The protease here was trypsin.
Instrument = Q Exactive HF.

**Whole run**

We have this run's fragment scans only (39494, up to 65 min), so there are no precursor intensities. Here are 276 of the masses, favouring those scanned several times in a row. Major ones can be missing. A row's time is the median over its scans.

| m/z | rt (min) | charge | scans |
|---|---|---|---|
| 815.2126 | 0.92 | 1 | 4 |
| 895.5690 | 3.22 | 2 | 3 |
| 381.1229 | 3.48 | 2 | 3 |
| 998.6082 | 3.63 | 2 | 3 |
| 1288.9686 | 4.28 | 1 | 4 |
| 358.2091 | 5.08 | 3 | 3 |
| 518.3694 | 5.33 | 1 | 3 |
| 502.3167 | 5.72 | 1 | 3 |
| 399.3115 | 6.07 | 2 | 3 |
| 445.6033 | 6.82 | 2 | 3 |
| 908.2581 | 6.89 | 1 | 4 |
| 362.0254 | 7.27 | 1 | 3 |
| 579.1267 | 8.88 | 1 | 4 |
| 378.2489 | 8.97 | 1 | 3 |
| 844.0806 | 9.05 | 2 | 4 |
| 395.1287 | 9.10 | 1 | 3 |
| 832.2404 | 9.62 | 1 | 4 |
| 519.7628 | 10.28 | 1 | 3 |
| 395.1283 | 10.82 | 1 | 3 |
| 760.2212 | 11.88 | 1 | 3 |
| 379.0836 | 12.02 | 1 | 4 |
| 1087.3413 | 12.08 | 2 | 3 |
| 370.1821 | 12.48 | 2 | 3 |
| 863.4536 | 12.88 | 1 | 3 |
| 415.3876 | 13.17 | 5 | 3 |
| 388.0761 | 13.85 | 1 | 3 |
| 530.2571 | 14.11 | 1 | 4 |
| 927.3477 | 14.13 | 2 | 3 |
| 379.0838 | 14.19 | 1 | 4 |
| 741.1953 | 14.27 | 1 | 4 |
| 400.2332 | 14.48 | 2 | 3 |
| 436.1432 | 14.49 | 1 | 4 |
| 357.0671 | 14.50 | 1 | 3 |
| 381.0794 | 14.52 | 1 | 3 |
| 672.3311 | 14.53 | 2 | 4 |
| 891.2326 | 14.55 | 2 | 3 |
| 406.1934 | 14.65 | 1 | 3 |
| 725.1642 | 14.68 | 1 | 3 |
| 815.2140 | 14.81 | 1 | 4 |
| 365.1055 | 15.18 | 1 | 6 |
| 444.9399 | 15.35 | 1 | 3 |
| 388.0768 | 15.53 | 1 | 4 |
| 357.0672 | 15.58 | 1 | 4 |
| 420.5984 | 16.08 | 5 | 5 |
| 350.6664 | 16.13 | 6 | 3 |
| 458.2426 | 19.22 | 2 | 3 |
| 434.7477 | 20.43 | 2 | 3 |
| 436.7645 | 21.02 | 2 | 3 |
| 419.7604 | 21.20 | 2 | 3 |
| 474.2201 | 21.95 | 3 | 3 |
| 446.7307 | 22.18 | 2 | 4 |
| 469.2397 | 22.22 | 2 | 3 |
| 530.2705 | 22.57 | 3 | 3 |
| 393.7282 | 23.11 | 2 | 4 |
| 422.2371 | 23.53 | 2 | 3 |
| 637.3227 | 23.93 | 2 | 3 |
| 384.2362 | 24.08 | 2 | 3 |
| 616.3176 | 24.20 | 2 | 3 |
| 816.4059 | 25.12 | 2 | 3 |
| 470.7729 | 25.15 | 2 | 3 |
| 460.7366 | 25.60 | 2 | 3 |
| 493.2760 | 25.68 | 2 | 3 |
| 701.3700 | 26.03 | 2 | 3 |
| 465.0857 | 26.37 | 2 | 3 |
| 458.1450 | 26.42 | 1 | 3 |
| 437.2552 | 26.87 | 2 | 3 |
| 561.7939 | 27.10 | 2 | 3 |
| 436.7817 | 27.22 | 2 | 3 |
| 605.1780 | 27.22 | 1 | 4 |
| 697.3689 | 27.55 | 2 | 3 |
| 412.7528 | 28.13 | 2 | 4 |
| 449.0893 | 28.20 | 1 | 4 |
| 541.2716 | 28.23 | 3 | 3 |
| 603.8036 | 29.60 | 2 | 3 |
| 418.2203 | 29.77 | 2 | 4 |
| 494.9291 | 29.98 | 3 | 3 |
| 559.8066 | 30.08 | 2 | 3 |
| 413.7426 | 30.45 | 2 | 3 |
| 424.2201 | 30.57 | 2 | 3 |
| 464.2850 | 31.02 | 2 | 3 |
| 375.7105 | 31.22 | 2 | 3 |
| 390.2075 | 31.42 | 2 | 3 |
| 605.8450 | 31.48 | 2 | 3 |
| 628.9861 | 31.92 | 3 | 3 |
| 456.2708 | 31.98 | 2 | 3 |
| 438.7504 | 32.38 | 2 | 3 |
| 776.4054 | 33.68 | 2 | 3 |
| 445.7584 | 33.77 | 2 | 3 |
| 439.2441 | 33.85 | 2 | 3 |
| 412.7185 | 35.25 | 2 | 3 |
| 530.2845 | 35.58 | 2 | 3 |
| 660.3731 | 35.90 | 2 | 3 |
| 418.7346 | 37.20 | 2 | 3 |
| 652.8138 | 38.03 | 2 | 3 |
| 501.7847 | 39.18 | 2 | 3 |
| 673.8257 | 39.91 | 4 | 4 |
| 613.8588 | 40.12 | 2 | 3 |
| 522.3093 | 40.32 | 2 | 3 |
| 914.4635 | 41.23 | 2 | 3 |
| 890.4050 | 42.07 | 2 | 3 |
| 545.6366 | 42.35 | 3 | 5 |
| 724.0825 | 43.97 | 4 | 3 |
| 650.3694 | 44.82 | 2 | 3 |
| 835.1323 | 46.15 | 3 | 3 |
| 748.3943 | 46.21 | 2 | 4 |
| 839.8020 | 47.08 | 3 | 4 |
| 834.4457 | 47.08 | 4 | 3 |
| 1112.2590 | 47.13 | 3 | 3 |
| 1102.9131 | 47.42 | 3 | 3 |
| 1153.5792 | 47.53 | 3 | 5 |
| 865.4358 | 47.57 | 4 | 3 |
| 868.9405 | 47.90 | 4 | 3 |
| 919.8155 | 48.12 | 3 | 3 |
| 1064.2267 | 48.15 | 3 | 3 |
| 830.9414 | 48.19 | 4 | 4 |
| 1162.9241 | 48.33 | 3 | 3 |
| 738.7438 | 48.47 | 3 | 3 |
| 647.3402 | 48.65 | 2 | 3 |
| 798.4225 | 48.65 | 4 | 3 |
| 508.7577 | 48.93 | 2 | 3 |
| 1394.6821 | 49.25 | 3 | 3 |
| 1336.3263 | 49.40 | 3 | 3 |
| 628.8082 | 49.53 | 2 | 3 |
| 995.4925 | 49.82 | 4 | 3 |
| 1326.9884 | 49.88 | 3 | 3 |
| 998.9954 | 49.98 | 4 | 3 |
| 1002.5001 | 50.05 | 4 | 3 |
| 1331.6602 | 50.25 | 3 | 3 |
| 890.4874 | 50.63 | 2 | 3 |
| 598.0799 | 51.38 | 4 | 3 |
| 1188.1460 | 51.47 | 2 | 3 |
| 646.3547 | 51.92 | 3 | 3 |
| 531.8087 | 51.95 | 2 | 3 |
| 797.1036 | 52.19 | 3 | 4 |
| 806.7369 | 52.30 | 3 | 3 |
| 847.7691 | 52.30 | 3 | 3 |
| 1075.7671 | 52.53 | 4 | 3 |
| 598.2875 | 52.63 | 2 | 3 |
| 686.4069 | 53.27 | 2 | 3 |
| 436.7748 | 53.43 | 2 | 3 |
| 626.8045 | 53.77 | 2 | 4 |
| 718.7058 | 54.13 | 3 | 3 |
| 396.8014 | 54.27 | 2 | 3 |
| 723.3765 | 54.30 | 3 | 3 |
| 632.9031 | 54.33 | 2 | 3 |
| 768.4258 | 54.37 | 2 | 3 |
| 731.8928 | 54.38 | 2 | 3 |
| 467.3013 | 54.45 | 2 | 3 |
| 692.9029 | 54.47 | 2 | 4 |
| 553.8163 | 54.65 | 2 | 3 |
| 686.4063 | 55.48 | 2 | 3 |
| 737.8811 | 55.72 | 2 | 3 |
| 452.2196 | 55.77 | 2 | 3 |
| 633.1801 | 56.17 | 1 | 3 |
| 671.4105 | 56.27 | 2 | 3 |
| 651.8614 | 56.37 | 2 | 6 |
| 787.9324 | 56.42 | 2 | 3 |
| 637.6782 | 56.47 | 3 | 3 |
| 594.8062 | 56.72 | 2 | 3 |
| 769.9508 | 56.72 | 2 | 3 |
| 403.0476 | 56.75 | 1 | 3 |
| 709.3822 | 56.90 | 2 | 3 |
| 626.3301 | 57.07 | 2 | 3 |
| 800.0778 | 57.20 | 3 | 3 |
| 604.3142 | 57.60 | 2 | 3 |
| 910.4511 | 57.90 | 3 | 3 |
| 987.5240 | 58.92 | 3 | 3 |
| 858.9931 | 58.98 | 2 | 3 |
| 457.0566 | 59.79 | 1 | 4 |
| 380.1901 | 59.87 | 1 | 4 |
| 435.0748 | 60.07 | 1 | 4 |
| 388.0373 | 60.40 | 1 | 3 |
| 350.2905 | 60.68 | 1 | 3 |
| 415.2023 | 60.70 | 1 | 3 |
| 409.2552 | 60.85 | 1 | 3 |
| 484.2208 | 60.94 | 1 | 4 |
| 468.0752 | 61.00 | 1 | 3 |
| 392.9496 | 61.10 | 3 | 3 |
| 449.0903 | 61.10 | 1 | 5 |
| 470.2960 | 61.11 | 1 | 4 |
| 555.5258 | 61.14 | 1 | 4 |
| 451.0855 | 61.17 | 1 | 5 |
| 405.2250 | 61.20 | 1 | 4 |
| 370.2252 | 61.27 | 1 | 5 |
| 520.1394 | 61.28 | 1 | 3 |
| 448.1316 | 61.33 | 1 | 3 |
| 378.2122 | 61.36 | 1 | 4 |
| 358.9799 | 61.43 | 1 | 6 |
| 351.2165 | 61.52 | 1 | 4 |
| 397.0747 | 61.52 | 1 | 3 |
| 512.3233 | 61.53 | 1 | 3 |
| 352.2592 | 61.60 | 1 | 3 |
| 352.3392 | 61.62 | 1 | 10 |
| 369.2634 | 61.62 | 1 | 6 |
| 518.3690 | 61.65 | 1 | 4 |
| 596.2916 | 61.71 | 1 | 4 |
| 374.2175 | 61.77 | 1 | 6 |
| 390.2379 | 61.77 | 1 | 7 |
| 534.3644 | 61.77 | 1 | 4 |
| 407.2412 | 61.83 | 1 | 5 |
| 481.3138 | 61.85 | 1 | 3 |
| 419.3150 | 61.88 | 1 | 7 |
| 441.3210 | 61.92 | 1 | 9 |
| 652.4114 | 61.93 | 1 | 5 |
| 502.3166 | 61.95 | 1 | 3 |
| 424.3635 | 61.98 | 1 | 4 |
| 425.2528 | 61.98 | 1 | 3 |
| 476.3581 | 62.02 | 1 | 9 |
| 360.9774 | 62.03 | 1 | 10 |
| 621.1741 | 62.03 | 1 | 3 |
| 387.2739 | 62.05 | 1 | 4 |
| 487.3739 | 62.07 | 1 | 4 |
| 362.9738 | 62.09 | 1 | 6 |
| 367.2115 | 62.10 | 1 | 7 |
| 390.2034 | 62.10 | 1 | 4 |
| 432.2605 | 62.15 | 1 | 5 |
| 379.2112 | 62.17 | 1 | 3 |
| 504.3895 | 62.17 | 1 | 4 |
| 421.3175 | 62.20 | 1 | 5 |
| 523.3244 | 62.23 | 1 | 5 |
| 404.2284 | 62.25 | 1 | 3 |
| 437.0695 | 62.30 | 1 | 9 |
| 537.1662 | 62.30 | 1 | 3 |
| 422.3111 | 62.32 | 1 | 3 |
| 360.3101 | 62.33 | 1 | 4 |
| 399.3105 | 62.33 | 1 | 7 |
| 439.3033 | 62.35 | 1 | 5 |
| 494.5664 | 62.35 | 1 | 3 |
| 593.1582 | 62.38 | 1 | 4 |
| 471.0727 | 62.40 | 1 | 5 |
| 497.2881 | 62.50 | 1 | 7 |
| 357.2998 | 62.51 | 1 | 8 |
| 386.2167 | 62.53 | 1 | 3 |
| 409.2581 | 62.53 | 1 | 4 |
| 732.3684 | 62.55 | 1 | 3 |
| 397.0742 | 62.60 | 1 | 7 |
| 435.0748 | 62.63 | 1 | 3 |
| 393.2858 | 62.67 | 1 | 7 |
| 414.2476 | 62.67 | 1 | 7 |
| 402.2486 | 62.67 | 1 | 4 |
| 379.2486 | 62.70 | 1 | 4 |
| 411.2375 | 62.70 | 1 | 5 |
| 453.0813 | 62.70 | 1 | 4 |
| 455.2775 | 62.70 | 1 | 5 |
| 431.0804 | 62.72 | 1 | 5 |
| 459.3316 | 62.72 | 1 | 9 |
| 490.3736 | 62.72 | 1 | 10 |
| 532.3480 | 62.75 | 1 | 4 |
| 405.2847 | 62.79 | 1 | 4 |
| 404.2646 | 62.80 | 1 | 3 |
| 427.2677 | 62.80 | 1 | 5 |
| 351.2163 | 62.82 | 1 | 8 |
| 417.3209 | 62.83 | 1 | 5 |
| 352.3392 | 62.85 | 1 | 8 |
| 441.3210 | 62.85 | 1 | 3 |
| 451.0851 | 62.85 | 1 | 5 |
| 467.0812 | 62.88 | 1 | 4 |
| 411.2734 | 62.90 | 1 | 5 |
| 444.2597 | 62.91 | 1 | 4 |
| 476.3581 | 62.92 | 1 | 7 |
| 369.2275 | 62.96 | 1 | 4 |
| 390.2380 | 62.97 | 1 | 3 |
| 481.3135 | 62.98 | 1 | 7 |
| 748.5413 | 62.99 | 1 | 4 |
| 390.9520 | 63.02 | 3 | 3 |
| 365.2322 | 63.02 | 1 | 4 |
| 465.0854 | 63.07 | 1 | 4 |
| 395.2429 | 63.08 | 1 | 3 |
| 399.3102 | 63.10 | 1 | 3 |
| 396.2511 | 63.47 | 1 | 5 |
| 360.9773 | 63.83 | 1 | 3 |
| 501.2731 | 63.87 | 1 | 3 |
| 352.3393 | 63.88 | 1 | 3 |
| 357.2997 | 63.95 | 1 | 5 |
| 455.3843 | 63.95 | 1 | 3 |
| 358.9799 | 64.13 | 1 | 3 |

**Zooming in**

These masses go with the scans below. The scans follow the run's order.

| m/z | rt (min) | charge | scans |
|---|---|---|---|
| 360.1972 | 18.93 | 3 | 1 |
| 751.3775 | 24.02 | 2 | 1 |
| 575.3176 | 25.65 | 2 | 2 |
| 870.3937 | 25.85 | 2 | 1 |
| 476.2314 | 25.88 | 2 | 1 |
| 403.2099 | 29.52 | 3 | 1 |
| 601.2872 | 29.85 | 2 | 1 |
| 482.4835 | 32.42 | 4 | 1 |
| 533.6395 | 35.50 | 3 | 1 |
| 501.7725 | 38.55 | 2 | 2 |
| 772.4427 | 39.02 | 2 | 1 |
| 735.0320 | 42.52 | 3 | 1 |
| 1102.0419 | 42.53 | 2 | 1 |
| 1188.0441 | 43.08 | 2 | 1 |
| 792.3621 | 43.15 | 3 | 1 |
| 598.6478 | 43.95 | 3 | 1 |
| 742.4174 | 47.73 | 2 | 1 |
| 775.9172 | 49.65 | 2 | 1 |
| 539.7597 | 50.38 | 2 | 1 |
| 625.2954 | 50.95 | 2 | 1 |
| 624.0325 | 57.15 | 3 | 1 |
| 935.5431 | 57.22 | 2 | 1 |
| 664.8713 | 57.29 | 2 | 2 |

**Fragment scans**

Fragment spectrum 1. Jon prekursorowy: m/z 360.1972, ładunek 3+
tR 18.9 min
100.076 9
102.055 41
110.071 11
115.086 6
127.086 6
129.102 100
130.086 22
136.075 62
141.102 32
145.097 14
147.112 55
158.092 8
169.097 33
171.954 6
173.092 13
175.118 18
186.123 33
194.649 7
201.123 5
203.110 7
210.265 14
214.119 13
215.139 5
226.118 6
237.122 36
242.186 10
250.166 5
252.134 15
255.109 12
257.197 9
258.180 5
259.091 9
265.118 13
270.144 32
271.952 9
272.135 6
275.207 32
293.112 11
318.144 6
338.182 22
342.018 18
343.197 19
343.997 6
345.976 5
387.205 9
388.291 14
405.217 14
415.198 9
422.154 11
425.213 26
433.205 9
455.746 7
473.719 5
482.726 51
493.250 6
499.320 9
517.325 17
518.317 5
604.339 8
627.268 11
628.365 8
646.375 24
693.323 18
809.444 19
Peptide call: PATYEEIKK
Reliability: 0.99
Assignments: [(102.055, "imm. E"), (129.102, "y1-H2O"), (130.086, "y1-NH3"), (136.075, "imm. Y"), (141.102, "a2"), (147.112, "y1"), (169.097, "b2"), (194.649, "y3++"), (250.166, "y4-H2O++"), (252.134, "b3-H2O"), (257.197, "y2-H2O"), (258.180, "y2-NH3"), (270.144, "b3"), (275.207, "y2"), (388.291, "y3"), (415.198, "b4-H2O"), (422.154, "internal YEE"), (433.205, "b4"), (455.746, "y7++"), (499.320, "y4-H2O"), (628.365, "y5-H2O"), (646.375, "y5"), (809.444, "y6")]

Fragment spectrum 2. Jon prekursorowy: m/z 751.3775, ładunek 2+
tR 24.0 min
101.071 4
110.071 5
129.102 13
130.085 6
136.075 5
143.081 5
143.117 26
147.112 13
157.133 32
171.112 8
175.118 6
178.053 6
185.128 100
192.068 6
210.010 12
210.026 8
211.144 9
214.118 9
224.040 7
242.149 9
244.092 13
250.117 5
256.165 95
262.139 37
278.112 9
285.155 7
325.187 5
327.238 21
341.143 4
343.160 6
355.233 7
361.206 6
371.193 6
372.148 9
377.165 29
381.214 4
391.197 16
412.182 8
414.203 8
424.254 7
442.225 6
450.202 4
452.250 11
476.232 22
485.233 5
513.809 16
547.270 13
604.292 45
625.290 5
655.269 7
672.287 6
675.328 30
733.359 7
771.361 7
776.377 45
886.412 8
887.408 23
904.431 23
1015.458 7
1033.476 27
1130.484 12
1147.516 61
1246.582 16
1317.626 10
Peptide call: IAAVNEQTAGAVDDK
Reliability: 0.99
Assignments: [(101.071, "imm. Q"), (129.102, "y1-H2O"), (130.085, "y1-NH3"), (143.081, "internal AA"), (143.117, "internal AV-CO"), (147.112, "y1"), (157.133, "a2"), (171.112, "internal AV"), (185.128, "b2"), (214.118, "internal VN"), (242.149, "internal AAV"), (244.092, "internal NE"), (256.165, "b3"), (262.139, "y2"), (285.155, "internal AVN"), (327.238, "a4"), (343.160, "internal VNE"), (355.233, "b4"), (372.148, "internal NEQ"), (377.165, "y3"), (452.250, "b5-NH3"), (476.232, "y4"), (547.270, "y5"), (604.292, "y6"), (675.328, "y7"), (776.377, "y8"), (887.408, "y9-NH3"), (904.431, "y9"), (1015.458, "y10-H2O"), (1033.476, "y10"), (1130.484, "y11-NH3"), (1147.516, "y11"), (1246.582, "y12"), (1317.626, "y13")]

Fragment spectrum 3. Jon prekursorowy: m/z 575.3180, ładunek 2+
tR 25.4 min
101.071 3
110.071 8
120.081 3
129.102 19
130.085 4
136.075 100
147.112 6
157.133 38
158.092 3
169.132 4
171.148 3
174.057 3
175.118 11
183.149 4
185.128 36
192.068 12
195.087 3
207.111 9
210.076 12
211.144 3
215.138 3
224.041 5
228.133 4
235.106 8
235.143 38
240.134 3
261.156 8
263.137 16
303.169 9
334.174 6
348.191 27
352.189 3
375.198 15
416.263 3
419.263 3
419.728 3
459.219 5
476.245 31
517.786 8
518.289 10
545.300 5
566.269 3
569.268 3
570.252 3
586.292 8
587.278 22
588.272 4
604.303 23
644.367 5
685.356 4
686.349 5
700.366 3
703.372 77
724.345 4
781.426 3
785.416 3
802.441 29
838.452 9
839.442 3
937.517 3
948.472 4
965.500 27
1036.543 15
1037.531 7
Peptide call: IAYVVQTNGGK
Reliability: 0.99
Assignments: [(101.071, "imm. Q"), (129.102, "y1-H2O"), (130.085, "y1-NH3"), (136.075, "imm. Y"), (147.112, "y1"), (157.133, "a2"), (185.128, "b2"), (207.111, "internal AY-CO"), (228.133, "internal VQ"), (235.106, "internal AY"), (235.143, "internal YV-CO"), (261.156, "y3"), (263.137, "internal YV"), (334.174, "internal AYV"), (348.191, "b3"), (352.189, "y7++"), (375.198, "y4"), (459.219, "y5-NH3"), (476.245, "y5"), (586.292, "y6-H2O"), (587.278, "y6-NH3"), (604.303, "y6"), (685.356, "y7-H2O"), (686.349, "y7-NH3"), (703.372, "y7"), (785.416, "y8-NH3"), (802.441, "y8"), (948.472, "y9-NH3"), (965.500, "y9"), (1036.543, "y10")]

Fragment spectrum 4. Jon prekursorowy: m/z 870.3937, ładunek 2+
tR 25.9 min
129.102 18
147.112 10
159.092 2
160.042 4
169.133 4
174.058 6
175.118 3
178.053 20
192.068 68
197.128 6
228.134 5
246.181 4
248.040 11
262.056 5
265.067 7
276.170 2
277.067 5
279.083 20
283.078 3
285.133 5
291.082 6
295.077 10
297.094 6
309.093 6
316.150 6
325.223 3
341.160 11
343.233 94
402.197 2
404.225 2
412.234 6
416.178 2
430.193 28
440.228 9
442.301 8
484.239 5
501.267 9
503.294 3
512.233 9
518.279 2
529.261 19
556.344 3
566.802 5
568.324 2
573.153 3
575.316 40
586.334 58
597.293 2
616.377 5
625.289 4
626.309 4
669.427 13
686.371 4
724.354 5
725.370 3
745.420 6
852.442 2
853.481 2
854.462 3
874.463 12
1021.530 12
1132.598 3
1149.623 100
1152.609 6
Peptide call: no reliable match

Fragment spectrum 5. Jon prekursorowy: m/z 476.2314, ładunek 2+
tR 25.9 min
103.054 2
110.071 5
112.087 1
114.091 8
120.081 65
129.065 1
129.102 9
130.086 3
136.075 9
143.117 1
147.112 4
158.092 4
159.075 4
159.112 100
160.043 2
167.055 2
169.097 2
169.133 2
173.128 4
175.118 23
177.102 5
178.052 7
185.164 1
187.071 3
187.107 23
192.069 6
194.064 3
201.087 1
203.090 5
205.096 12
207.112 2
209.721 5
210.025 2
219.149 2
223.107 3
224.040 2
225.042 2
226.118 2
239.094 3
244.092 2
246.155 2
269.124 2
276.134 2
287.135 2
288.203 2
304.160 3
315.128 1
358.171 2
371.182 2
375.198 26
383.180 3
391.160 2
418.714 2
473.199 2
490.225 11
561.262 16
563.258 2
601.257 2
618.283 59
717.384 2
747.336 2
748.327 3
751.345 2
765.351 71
Peptide call: SVFGADAER
Reliability: 0.99
Assignments: [(112.087, "imm. R-NH3"), (120.081, "imm. F"), (129.065, "internal GA"), (158.092, "y1-NH3"), (159.075, "internal AD-CO"), (159.112, "a2"), (169.097, "b2-H2O"), (175.118, "y1"), (177.102, "internal FG-CO"), (187.071, "internal AD"), (187.107, "b2"), (201.087, "internal AE"), (205.096, "internal FG"), (244.092, "internal GAD"), (276.134, "internal FGA"), (287.135, "y2-NH3"), (304.160, "y2"), (315.128, "internal GADA"), (358.171, "y3-NH3"), (375.198, "y3"), (383.180, "y7++"), (391.160, "internal FGAD"), (473.199, "y4-NH3"), (490.225, "y4"), (561.262, "y5"), (601.257, "y6-NH3"), (618.283, "y6"), (747.336, "y7-H2O"), (748.327, "y7-NH3"), (765.351, "y7")]

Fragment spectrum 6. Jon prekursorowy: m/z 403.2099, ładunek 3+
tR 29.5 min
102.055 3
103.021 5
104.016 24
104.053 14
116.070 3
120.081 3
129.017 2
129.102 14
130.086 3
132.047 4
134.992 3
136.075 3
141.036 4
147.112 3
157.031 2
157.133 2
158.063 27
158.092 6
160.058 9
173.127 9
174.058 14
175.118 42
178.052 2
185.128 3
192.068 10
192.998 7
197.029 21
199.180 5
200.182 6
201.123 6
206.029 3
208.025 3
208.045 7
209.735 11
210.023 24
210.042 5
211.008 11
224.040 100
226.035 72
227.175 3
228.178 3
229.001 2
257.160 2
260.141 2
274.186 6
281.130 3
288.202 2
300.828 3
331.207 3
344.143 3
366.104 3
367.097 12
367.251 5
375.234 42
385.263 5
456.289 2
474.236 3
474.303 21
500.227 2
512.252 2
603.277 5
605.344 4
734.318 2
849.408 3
Peptide call: MKVDEMVTVR
Reliability: 0.99
Assignments: [(102.055, "imm. E"), (104.053, "imm. M"), (158.092, "y1-NH3"), (175.118, "y1"), (257.160, "y2-NH3"), (260.141, "b2"), (274.186, "y2"), (344.143, "internal VDE"), (375.234, "y3"), (456.289, "y4-H2O"), (474.236, "b4"), (474.303, "y4"), (603.277, "b5"), (605.344, "y5"), (734.318, "b6"), (849.408, "y7")]

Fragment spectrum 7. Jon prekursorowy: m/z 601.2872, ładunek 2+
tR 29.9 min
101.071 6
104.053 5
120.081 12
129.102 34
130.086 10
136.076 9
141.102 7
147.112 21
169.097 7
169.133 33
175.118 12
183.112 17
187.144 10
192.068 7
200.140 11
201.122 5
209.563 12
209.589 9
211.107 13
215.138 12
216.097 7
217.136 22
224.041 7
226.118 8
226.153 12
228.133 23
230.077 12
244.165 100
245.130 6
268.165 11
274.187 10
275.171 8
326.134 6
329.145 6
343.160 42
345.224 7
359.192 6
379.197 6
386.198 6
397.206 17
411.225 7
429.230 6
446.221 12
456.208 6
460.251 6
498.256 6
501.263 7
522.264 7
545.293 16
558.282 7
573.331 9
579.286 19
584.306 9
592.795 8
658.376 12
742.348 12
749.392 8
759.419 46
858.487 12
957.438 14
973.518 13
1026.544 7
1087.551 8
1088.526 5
Peptide call: LMTNYGGGNFK
Reliability: 0.99
Assignments: [(104.053, "imm. M"), (120.081, "imm. F"), (129.102, "y1-H2O"), (130.086, "y1-NH3"), (136.076, "imm. Y"), (147.112, "y1"), (217.136, "a2"), (245.130, "b2"), (522.264, "y5"), (579.286, "y6"), (742.348, "y7"), (957.438, "y9")]

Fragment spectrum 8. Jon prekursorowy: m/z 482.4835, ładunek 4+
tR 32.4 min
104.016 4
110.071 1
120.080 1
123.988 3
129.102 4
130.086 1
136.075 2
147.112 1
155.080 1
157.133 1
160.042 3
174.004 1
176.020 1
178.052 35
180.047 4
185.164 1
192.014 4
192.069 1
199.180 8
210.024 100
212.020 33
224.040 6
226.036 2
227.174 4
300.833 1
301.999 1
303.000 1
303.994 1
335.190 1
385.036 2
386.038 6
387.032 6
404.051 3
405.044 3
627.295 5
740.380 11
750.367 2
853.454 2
Peptide call: no confident match

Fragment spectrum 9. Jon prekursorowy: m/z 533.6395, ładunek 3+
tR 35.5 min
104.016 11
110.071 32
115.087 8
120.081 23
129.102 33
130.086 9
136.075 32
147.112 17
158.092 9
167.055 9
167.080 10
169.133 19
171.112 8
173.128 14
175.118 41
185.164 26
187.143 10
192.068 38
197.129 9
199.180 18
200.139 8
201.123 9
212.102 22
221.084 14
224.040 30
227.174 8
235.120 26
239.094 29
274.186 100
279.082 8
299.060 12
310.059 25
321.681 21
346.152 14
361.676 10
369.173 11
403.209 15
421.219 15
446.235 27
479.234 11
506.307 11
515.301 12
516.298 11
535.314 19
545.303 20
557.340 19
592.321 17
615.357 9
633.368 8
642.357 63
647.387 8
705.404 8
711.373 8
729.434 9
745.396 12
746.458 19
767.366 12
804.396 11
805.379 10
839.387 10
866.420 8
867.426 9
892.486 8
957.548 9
Peptide call: LVPHSVLPNPVGDVR
Reliability: 0.99
Assignments: [(110.071, "imm. H"), (158.092, "y1-NH3"), (175.118, "y1"), (185.164, "a2"), (274.186, "y2"), (321.681, "y6++"), (369.173, "internal PVGD"), (421.219, "internal VPHS"), (446.235, "y4"), (545.303, "y5"), (615.357, "b6-H2O"), (633.368, "b6"), (642.357, "y6"), (746.458, "b7"), (957.548, "b9")]

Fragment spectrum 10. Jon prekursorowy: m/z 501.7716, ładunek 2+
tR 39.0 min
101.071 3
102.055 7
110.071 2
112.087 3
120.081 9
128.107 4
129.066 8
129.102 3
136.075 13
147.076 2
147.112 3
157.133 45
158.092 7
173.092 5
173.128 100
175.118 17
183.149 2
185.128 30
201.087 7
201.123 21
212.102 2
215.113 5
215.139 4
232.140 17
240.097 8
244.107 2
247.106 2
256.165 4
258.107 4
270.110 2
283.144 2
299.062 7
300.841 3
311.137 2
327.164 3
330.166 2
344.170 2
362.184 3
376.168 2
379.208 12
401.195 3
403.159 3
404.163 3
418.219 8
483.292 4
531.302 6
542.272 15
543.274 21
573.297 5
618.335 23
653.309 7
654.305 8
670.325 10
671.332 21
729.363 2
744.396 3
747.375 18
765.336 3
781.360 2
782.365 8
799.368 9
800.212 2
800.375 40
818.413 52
Peptide call: ALAESLGWR
Reliability: 0.99
Assignments: [(102.055, "imm. E"), (112.087, "imm. R-NH3"), (157.133, "a2"), (158.092, "y1-NH3"), (175.118, "y1"), (185.128, "b2"), (256.165, "b3"), (344.170, "y2-NH3"), (401.195, "y3-NH3"), (418.219, "y3"), (531.302, "y4"), (618.335, "y5"), (729.363, "y6-H2O"), (747.375, "y6"), (818.413, "y7")]
Apparently also in the isolation window: SLEQYFGR, charge 2, m/z 500.25; its peaks: b2 201.123, y2 232.140, b3 330.166, y3 379.208, y4 542.272, y5 670.325, y6 799.368

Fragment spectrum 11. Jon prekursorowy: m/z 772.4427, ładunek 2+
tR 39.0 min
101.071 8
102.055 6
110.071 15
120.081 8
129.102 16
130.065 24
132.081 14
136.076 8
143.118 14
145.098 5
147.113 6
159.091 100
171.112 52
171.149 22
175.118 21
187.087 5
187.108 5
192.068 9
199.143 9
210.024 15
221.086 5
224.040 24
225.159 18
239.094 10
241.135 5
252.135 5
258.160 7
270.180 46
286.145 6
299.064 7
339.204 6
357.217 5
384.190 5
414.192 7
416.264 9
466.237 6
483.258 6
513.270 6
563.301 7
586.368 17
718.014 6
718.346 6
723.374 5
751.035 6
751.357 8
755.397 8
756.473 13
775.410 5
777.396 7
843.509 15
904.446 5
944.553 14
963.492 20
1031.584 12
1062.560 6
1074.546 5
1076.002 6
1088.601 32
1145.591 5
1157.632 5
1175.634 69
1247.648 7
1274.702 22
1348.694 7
Peptide call: VAVVSGSTSGIGLGIAR
Reliability: 0.99
Assignments: [(143.118, "a2"), (171.112, "b2"), (175.118, "y1"), (270.180, "b3"), (416.264, "y4"), (586.368, "y6"), (756.473, "y8"), (843.509, "y9"), (944.553, "y10"), (1031.584, "y11"), (1088.601, "y12"), (1157.632, "y13-H2O"), (1175.634, "y13"), (1274.702, "y14")]

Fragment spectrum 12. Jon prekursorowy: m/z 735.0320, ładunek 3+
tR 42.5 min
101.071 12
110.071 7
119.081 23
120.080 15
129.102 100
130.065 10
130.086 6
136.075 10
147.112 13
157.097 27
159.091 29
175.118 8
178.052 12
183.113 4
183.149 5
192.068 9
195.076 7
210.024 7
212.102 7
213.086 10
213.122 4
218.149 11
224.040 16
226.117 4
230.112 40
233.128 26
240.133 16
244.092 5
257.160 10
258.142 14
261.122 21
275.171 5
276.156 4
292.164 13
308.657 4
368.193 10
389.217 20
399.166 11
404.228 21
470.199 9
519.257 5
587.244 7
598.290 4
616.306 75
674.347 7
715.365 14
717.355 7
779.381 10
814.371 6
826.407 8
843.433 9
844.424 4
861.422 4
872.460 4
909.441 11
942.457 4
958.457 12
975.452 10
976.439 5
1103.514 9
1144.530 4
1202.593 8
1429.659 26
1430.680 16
Peptide call: GVTQPYKPSTWDQVPDWAK
Reliability: 0.99
Assignments: [(101.071, "imm. Q"), (129.102, "a2"), (130.086, "y1-NH3"), (136.075, "imm. Y"), (147.112, "y1"), (157.097, "b2"), (159.091, "imm. W"), (212.102, "internal TQ-H2O"), (213.086, "internal PD"), (218.149, "y2"), (226.117, "internal QP"), (230.112, "internal TQ"), (233.128, "internal PY-CO"), (240.133, "b3-H2O"), (244.092, "internal DQ"), (258.142, "b3"), (261.122, "internal PY"), (292.164, "internal YK"), (308.657, "y5++"), (368.193, "b4-H2O"), (389.217, "internal PYK"), (399.166, "internal PDW"), (404.228, "y3"), (470.199, "internal PDWA"), (519.257, "y4"), (587.244, "internal PSTWD"), (598.290, "y5-H2O"), (616.306, "y5"), (674.347, "internal PYKPST"), (779.381, "y13++"), (826.407, "y7-NH3"), (843.433, "y7"), (909.441, "y15++"), (958.457, "y8"), (1144.530, "y9"), (1429.659, "y12")]

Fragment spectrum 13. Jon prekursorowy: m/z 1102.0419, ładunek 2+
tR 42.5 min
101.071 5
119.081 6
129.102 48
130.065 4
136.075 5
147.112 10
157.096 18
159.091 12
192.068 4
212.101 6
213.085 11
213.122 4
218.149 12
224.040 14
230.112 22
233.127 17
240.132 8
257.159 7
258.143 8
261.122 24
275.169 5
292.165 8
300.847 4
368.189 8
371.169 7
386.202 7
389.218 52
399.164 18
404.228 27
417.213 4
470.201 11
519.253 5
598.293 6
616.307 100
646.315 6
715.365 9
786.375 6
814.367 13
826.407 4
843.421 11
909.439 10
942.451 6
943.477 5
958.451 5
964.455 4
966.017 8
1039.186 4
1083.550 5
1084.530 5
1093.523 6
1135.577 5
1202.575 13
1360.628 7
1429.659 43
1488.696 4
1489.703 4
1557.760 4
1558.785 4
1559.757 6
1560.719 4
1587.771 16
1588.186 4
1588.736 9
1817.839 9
The same neutral mass as scan 12, at another charge and at about the same time. The peaks in common include that scan's y2, y3, y4, y5, y7, y8, y12 and y15++.
Peptide call: GVTQPYKPSTWDQVPDWAK
Reliability: 0.99
Assignments: [(101.071, "imm. Q"), (129.102, "a2"), (136.075, "imm. Y"), (147.112, "y1"), (157.096, "b2"), (159.091, "imm. W"), (212.101, "internal TQ-H2O"), (213.085, "internal PD"), (218.149, "y2"), (230.112, "internal TQ"), (233.127, "internal PY-CO"), (240.132, "b3-H2O"), (258.143, "b3"), (261.122, "internal PY"), (292.165, "internal YK"), (368.189, "b4-H2O"), (386.202, "b4"), (389.218, "internal PYK"), (399.164, "internal PDW"), (404.228, "y3"), (470.201, "internal PDWA"), (519.253, "y4"), (598.293, "y5-H2O"), (616.307, "y5"), (646.315, "b6"), (715.365, "y6"), (826.407, "y7-NH3"), (843.421, "y7"), (909.439, "y15++"), (958.451, "y8"), (964.455, "y16-H2O++"), (1093.523, "prec-NH3++"), (1360.628, "b12"), (1429.659, "y12"), (1488.696, "b13"), (1489.703, "b13 isotope"), (1557.760, "y13"), (1587.771, "b14")]

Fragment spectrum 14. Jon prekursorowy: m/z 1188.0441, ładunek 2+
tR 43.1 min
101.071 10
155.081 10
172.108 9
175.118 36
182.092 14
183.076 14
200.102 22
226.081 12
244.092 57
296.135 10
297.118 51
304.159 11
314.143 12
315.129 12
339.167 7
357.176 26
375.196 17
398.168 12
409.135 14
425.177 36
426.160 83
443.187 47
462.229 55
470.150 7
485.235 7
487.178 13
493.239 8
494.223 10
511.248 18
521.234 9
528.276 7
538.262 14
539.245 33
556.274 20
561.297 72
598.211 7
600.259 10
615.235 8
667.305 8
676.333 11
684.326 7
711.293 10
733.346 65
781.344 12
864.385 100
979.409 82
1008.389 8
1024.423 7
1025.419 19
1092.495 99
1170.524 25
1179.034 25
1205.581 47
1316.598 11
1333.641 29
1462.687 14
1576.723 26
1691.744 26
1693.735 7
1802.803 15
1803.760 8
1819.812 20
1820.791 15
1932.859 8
Peptide call: QANEIQDNEQILDMGDVSAER
Reliability: 0.99
Assignments: [(101.071, "a1"), (172.108, "a2"), (175.118, "y1"), (182.092, "b2-H2O"), (183.076, "b2-NH3"), (200.102, "b2"), (226.081, "internal NE-H2O"), (244.092, "internal NE"), (296.135, "b3-H2O"), (297.118, "b3-NH3"), (304.159, "y2"), (314.143, "b3"), (315.129, "internal ANE"), (339.167, "internal NEI-H2O"), (357.176, "internal NEI"), (375.196, "y3"), (425.177, "b4-H2O"), (426.160, "b4-NH3"), (443.187, "b4"), (462.229, "y4"), (485.235, "internal NEIQ"), (487.178, "internal QDNE"), (528.276, "a5"), (538.262, "b5-H2O"), (539.245, "b5-NH3"), (556.274, "b5"), (561.297, "y5"), (667.305, "b6-NH3"), (676.333, "y6"), (684.326, "b6"), (733.346, "y7"), (781.344, "b7-H2O"), (864.385, "y8"), (979.409, "y9"), (1024.423, "b9-H2O"), (1025.419, "b9-NH3"), (1092.495, "y10"), (1179.034, "prec-H2O++"), (1205.581, "y11"), (1316.598, "y12-NH3"), (1333.641, "y12"), (1462.687, "y13"), (1576.723, "y14"), (1691.744, "y15"), (1802.803, "y16-NH3"), (1819.812, "y16"), (1932.859, "y17")]

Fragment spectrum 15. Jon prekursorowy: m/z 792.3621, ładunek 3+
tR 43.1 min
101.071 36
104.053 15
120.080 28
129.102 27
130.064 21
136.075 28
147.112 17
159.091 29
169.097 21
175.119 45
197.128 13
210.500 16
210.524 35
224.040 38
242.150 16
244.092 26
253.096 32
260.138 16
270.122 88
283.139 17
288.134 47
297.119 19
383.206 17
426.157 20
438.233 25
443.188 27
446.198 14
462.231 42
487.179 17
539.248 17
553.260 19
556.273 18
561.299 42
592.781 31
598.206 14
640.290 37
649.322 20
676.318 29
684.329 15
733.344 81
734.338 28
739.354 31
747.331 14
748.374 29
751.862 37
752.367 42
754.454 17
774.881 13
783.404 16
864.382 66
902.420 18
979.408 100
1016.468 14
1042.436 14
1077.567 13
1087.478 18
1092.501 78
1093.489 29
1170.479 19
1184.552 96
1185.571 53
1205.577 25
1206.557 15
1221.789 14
Same neutral mass as scan 14, in a different charge state and at about the same time. Shared peaks include that scan's y4, y5, y6, y7, y8, y9, y10 and y11.
Peptide call: QANEIQDNEQILDMGDVSAER
Reliability: 0.99
Assignments: [(101.071, "a1"), (104.053, "imm. M"), (175.119, "y1"), (297.119, "b3-NH3"), (426.157, "b4-NH3"), (443.188, "b4"), (462.231, "y4"), (487.179, "internal QDNE"), (539.248, "b5-NH3"), (556.273, "b5"), (561.299, "y5"), (676.318, "y6"), (684.329, "b6"), (733.344, "y7"), (864.382, "y8"), (979.408, "y9"), (1042.436, "b9"), (1092.501, "y10"), (1205.577, "y11")]

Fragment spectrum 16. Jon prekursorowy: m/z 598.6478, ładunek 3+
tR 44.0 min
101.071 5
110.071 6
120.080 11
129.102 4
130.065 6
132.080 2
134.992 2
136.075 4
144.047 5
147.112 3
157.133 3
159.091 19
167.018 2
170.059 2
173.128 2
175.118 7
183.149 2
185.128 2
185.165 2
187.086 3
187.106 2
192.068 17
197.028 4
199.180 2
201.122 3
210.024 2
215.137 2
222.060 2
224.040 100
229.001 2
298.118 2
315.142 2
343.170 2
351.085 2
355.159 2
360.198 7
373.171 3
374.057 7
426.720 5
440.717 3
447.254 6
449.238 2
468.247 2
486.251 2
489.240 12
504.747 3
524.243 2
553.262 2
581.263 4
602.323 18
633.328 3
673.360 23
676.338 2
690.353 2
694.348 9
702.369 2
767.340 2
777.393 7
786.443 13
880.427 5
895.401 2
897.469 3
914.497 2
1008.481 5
Peptide call: LSGHEGLWQLAIEQGR
Reliability: 0.99
Assignments: [(101.071, "imm. Q"), (110.071, "imm. H"), (159.091, "imm. W"), (173.128, "a2"), (175.118, "y1"), (201.122, "b2"), (343.170, "y3-NH3"), (360.198, "y3"), (440.717, "b8++"), (449.238, "y8-NH3++"), (489.240, "y4"), (504.747, "b9++"), (524.243, "b5"), (581.263, "b6"), (602.323, "y5"), (673.360, "y6"), (676.338, "b7-H2O"), (694.348, "b7"), (786.443, "y7"), (880.427, "b8"), (897.469, "y8-NH3"), (914.497, "y8"), (1008.481, "b9")]

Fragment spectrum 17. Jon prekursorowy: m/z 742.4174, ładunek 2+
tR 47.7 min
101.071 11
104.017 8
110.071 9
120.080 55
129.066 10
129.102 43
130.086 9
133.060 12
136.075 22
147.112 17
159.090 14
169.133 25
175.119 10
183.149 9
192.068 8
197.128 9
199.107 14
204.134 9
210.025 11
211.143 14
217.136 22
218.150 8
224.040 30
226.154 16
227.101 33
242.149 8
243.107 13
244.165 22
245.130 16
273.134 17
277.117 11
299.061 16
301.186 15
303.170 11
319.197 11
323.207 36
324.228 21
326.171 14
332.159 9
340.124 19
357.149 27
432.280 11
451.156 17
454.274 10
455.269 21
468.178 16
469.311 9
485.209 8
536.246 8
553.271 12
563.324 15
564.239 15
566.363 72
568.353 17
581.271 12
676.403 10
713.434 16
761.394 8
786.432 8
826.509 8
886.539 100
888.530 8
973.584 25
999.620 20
Peptide call: GANNQIPIIMLTAK
Reliability: 0.99
Assignments: [(101.071, "a2"), (129.066, "b2"), (129.102, "y1-H2O"), (130.086, "y1-NH3"), (147.112, "y1"), (218.150, "y2"), (243.107, "b3"), (301.186, "y3-H2O"), (319.197, "y3"), (324.228, "internal IPI"), (340.124, "b4-NH3"), (357.149, "b4"), (432.280, "y4"), (455.269, "internal PIIM"), (468.178, "b5-NH3"), (485.209, "b5"), (563.324, "y5"), (568.353, "internal PIIML"), (581.271, "b6-NH3"), (676.403, "y6"), (886.539, "y8"), (999.620, "y9")]

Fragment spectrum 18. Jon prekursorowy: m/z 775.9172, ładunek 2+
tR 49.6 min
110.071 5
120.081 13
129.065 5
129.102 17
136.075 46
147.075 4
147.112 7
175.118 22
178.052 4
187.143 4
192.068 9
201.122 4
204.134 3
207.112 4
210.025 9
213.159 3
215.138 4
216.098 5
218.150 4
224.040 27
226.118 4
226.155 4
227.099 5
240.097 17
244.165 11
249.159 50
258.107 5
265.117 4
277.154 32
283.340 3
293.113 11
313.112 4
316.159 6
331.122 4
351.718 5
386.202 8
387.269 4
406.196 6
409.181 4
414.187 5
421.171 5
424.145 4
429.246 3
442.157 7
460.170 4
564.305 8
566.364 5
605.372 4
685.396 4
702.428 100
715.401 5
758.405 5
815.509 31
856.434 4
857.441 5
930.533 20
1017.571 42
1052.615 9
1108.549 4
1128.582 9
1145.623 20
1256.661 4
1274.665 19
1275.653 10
Peptide call: LYEQSDIPAFLVR
Reliability: 0.99
Assignments: [(120.081, "imm. F"), (136.075, "imm. Y"), (175.118, "y1"), (213.159, "internal LV"), (216.098, "internal QS"), (240.097, "internal EQ-H2O"), (249.159, "a2"), (258.107, "internal EQ"), (265.117, "internal YE-CO"), (277.154, "b2"), (293.113, "internal YE"), (313.112, "internal QSD-H2O"), (331.122, "internal QSD"), (351.718, "y6++"), (387.269, "y3"), (406.196, "b3"), (421.171, "internal YEQ"), (429.246, "internal IPAF"), (564.305, "y10-H2O++"), (605.372, "y5"), (685.396, "y6-NH3"), (702.428, "y6"), (815.509, "y7"), (930.533, "y8"), (1017.571, "y9"), (1128.582, "y10-NH3"), (1145.623, "y10"), (1256.661, "y11-H2O"), (1274.665, "y11")]

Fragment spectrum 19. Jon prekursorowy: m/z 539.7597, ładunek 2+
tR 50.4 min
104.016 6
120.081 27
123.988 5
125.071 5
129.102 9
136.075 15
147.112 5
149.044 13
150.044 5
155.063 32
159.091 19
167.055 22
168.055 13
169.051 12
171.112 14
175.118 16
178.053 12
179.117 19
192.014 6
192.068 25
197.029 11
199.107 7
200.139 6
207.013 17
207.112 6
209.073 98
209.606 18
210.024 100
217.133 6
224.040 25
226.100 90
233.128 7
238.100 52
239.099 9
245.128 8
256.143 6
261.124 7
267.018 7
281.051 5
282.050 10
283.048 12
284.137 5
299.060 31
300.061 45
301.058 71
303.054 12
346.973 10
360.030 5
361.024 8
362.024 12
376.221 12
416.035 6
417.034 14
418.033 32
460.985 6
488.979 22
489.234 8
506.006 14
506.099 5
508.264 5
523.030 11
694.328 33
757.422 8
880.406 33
Peptide call: TPWGEFWR
Reliability: 0.80
Runners-up: anything else (0.20)
Assignments: [(120.081, "imm. F"), (159.091, "imm. W"), (171.112, "a2"), (175.118, "y1"), (199.107, "b2"), (489.234, "y7++"), (508.264, "y3"), (694.328, "y5"), (880.406, "y6")]

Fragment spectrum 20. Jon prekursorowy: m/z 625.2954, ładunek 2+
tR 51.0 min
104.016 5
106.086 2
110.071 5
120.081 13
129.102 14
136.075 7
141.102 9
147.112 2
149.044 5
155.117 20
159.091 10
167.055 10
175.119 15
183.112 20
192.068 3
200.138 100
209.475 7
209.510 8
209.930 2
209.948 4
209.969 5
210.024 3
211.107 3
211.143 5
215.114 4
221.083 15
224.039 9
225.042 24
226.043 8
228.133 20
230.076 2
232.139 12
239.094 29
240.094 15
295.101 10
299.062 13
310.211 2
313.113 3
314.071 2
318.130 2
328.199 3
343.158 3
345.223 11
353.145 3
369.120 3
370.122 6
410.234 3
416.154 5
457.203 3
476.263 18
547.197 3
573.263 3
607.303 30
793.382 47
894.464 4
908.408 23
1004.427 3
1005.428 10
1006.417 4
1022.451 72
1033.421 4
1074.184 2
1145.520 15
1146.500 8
Peptide call: NINDWMMLGR
Reliability: 0.99
Assignments: [(159.091, "imm. W"), (175.119, "y1"), (200.138, "a2"), (211.107, "b2-NH3"), (215.114, "y2-NH3"), (228.133, "b2"), (230.076, "internal ND"), (232.139, "y2"), (328.199, "y3-NH3"), (343.158, "internal IND"), (345.223, "y3"), (416.154, "internal NDW"), (457.203, "b4"), (476.263, "y4"), (547.197, "internal NDWM"), (607.303, "y5"), (793.382, "y6"), (908.408, "y7"), (1005.428, "y8-NH3"), (1022.451, "y8")]

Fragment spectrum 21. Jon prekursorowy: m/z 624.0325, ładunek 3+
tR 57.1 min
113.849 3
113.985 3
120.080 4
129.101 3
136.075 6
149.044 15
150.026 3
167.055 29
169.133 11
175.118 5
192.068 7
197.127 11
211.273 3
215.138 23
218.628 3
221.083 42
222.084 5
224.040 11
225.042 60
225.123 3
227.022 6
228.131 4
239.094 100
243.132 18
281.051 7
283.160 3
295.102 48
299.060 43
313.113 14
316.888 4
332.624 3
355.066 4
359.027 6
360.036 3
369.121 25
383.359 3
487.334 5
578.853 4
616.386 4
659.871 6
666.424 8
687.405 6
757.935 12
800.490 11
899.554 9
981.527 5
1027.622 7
Peptide call: EILPVYQQVLAELAKR
Reliability: 0.99
Assignments: [(136.075, "imm. Y"), (175.118, "y1"), (215.138, "a2"), (225.123, "b2-H2O"), (243.132, "b2"), (487.334, "y4"), (616.386, "y5"), (659.871, "y11++"), (687.405, "y6"), (757.935, "y13++"), (800.490, "y7"), (899.554, "y8"), (1027.622, "y9")]

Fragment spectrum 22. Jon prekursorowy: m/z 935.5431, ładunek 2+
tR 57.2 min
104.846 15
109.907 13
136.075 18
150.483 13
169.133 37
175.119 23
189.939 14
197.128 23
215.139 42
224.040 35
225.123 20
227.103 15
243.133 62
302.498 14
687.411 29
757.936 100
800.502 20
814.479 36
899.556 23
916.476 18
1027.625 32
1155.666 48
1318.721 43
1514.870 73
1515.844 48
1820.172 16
The same neutral mass as scan 21, at another charge and at about the same time. The peaks in common include that scan's b2, y1, y6, y7, y8, y9 and y13++.
Peptide call: EILPVYQQVLAELAKR
Reliability: 0.99
Assignments: [(136.075, "imm. Y"), (169.133, "internal PV-CO"), (175.119, "y1"), (197.128, "internal PV"), (215.139, "a2"), (225.123, "b2-H2O"), (243.133, "b2"), (687.411, "y6"), (757.936, "y13++"), (800.502, "y7"), (814.479, "y14++"), (899.556, "y8"), (1027.625, "y9"), (1514.870, "y13")]

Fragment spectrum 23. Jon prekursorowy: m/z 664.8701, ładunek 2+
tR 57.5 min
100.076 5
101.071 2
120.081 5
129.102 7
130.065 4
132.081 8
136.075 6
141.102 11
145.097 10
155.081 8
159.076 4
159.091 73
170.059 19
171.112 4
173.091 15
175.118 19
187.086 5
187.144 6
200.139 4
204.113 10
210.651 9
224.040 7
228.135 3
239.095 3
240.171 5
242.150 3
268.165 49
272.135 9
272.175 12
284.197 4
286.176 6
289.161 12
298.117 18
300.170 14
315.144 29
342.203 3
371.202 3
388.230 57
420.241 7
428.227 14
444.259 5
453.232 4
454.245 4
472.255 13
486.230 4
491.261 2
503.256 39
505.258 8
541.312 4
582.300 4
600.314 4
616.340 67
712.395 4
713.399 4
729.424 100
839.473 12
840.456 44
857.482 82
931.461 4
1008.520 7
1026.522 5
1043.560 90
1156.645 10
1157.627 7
Peptide call: ATIWQLLDVNR
Reliability: 0.99
Assignments: [(101.071, "imm. Q"), (145.097, "a2"), (155.081, "b2-H2O"), (159.091, "imm. W"), (173.091, "b2"), (175.118, "y1"), (242.150, "internal QL"), (268.165, "b3-H2O"), (272.135, "y2-NH3"), (272.175, "internal IW-CO"), (286.176, "b3"), (289.161, "y2"), (300.170, "internal IW"), (315.144, "internal WQ"), (342.203, "internal LLD"), (371.202, "y3-NH3"), (388.230, "y3"), (420.241, "y7-H2O++"), (428.227, "internal IWQ"), (444.259, "a4"), (454.245, "b4-H2O"), (472.255, "b4"), (486.230, "y4-NH3"), (503.256, "y4"), (541.312, "internal IWQL"), (582.300, "b5-H2O"), (600.314, "b5"), (616.340, "y5"), (712.395, "y6-NH3"), (713.399, "b6"), (729.424, "y6"), (839.473, "y7-H2O"), (840.456, "y7-NH3"), (857.482, "y7"), (1043.560, "y8"), (1156.645, "y9")]

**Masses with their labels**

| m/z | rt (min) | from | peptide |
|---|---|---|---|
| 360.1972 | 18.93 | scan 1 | PATYEEIKK |
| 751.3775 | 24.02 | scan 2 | IAAVNEQTAGAVDDK |
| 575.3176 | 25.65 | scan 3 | IAYVVQTNGGK |
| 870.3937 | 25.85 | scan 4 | not assigned |
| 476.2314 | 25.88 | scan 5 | SVFGADAER |
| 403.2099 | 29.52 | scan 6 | MKVDEMVTVR |
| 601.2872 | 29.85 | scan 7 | LMTNYGGGNFK |
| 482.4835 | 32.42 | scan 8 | not assigned |
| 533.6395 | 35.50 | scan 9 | LVPHSVLPNPVGDVR |
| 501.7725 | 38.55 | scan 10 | ALAESLGWR |
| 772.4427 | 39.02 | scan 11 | VAVVSGSTSGIGLGIAR |
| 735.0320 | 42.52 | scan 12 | GVTQPYKPSTWDQVPDWAK |
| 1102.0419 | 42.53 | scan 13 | GVTQPYKPSTWDQVPDWAK |
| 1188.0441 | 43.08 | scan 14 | QANEIQDNEQILDMGDVSAER |
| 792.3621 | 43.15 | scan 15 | QANEIQDNEQILDMGDVSAER |
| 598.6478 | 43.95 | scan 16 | LSGHEGLWQLAIEQGR |
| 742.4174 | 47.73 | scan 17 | GANNQIPIIMLTAK |
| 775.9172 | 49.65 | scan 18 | LYEQSDIPAFLVR |
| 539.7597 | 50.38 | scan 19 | TPWGEFWR (uncertain) |
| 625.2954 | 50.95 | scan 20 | NINDWMMLGR |
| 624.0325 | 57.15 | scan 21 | EILPVYQQVLAELAKR |
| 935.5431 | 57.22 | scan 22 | EILPVYQQVLAELAKR |
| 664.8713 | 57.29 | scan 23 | ATIWQLLDVNR |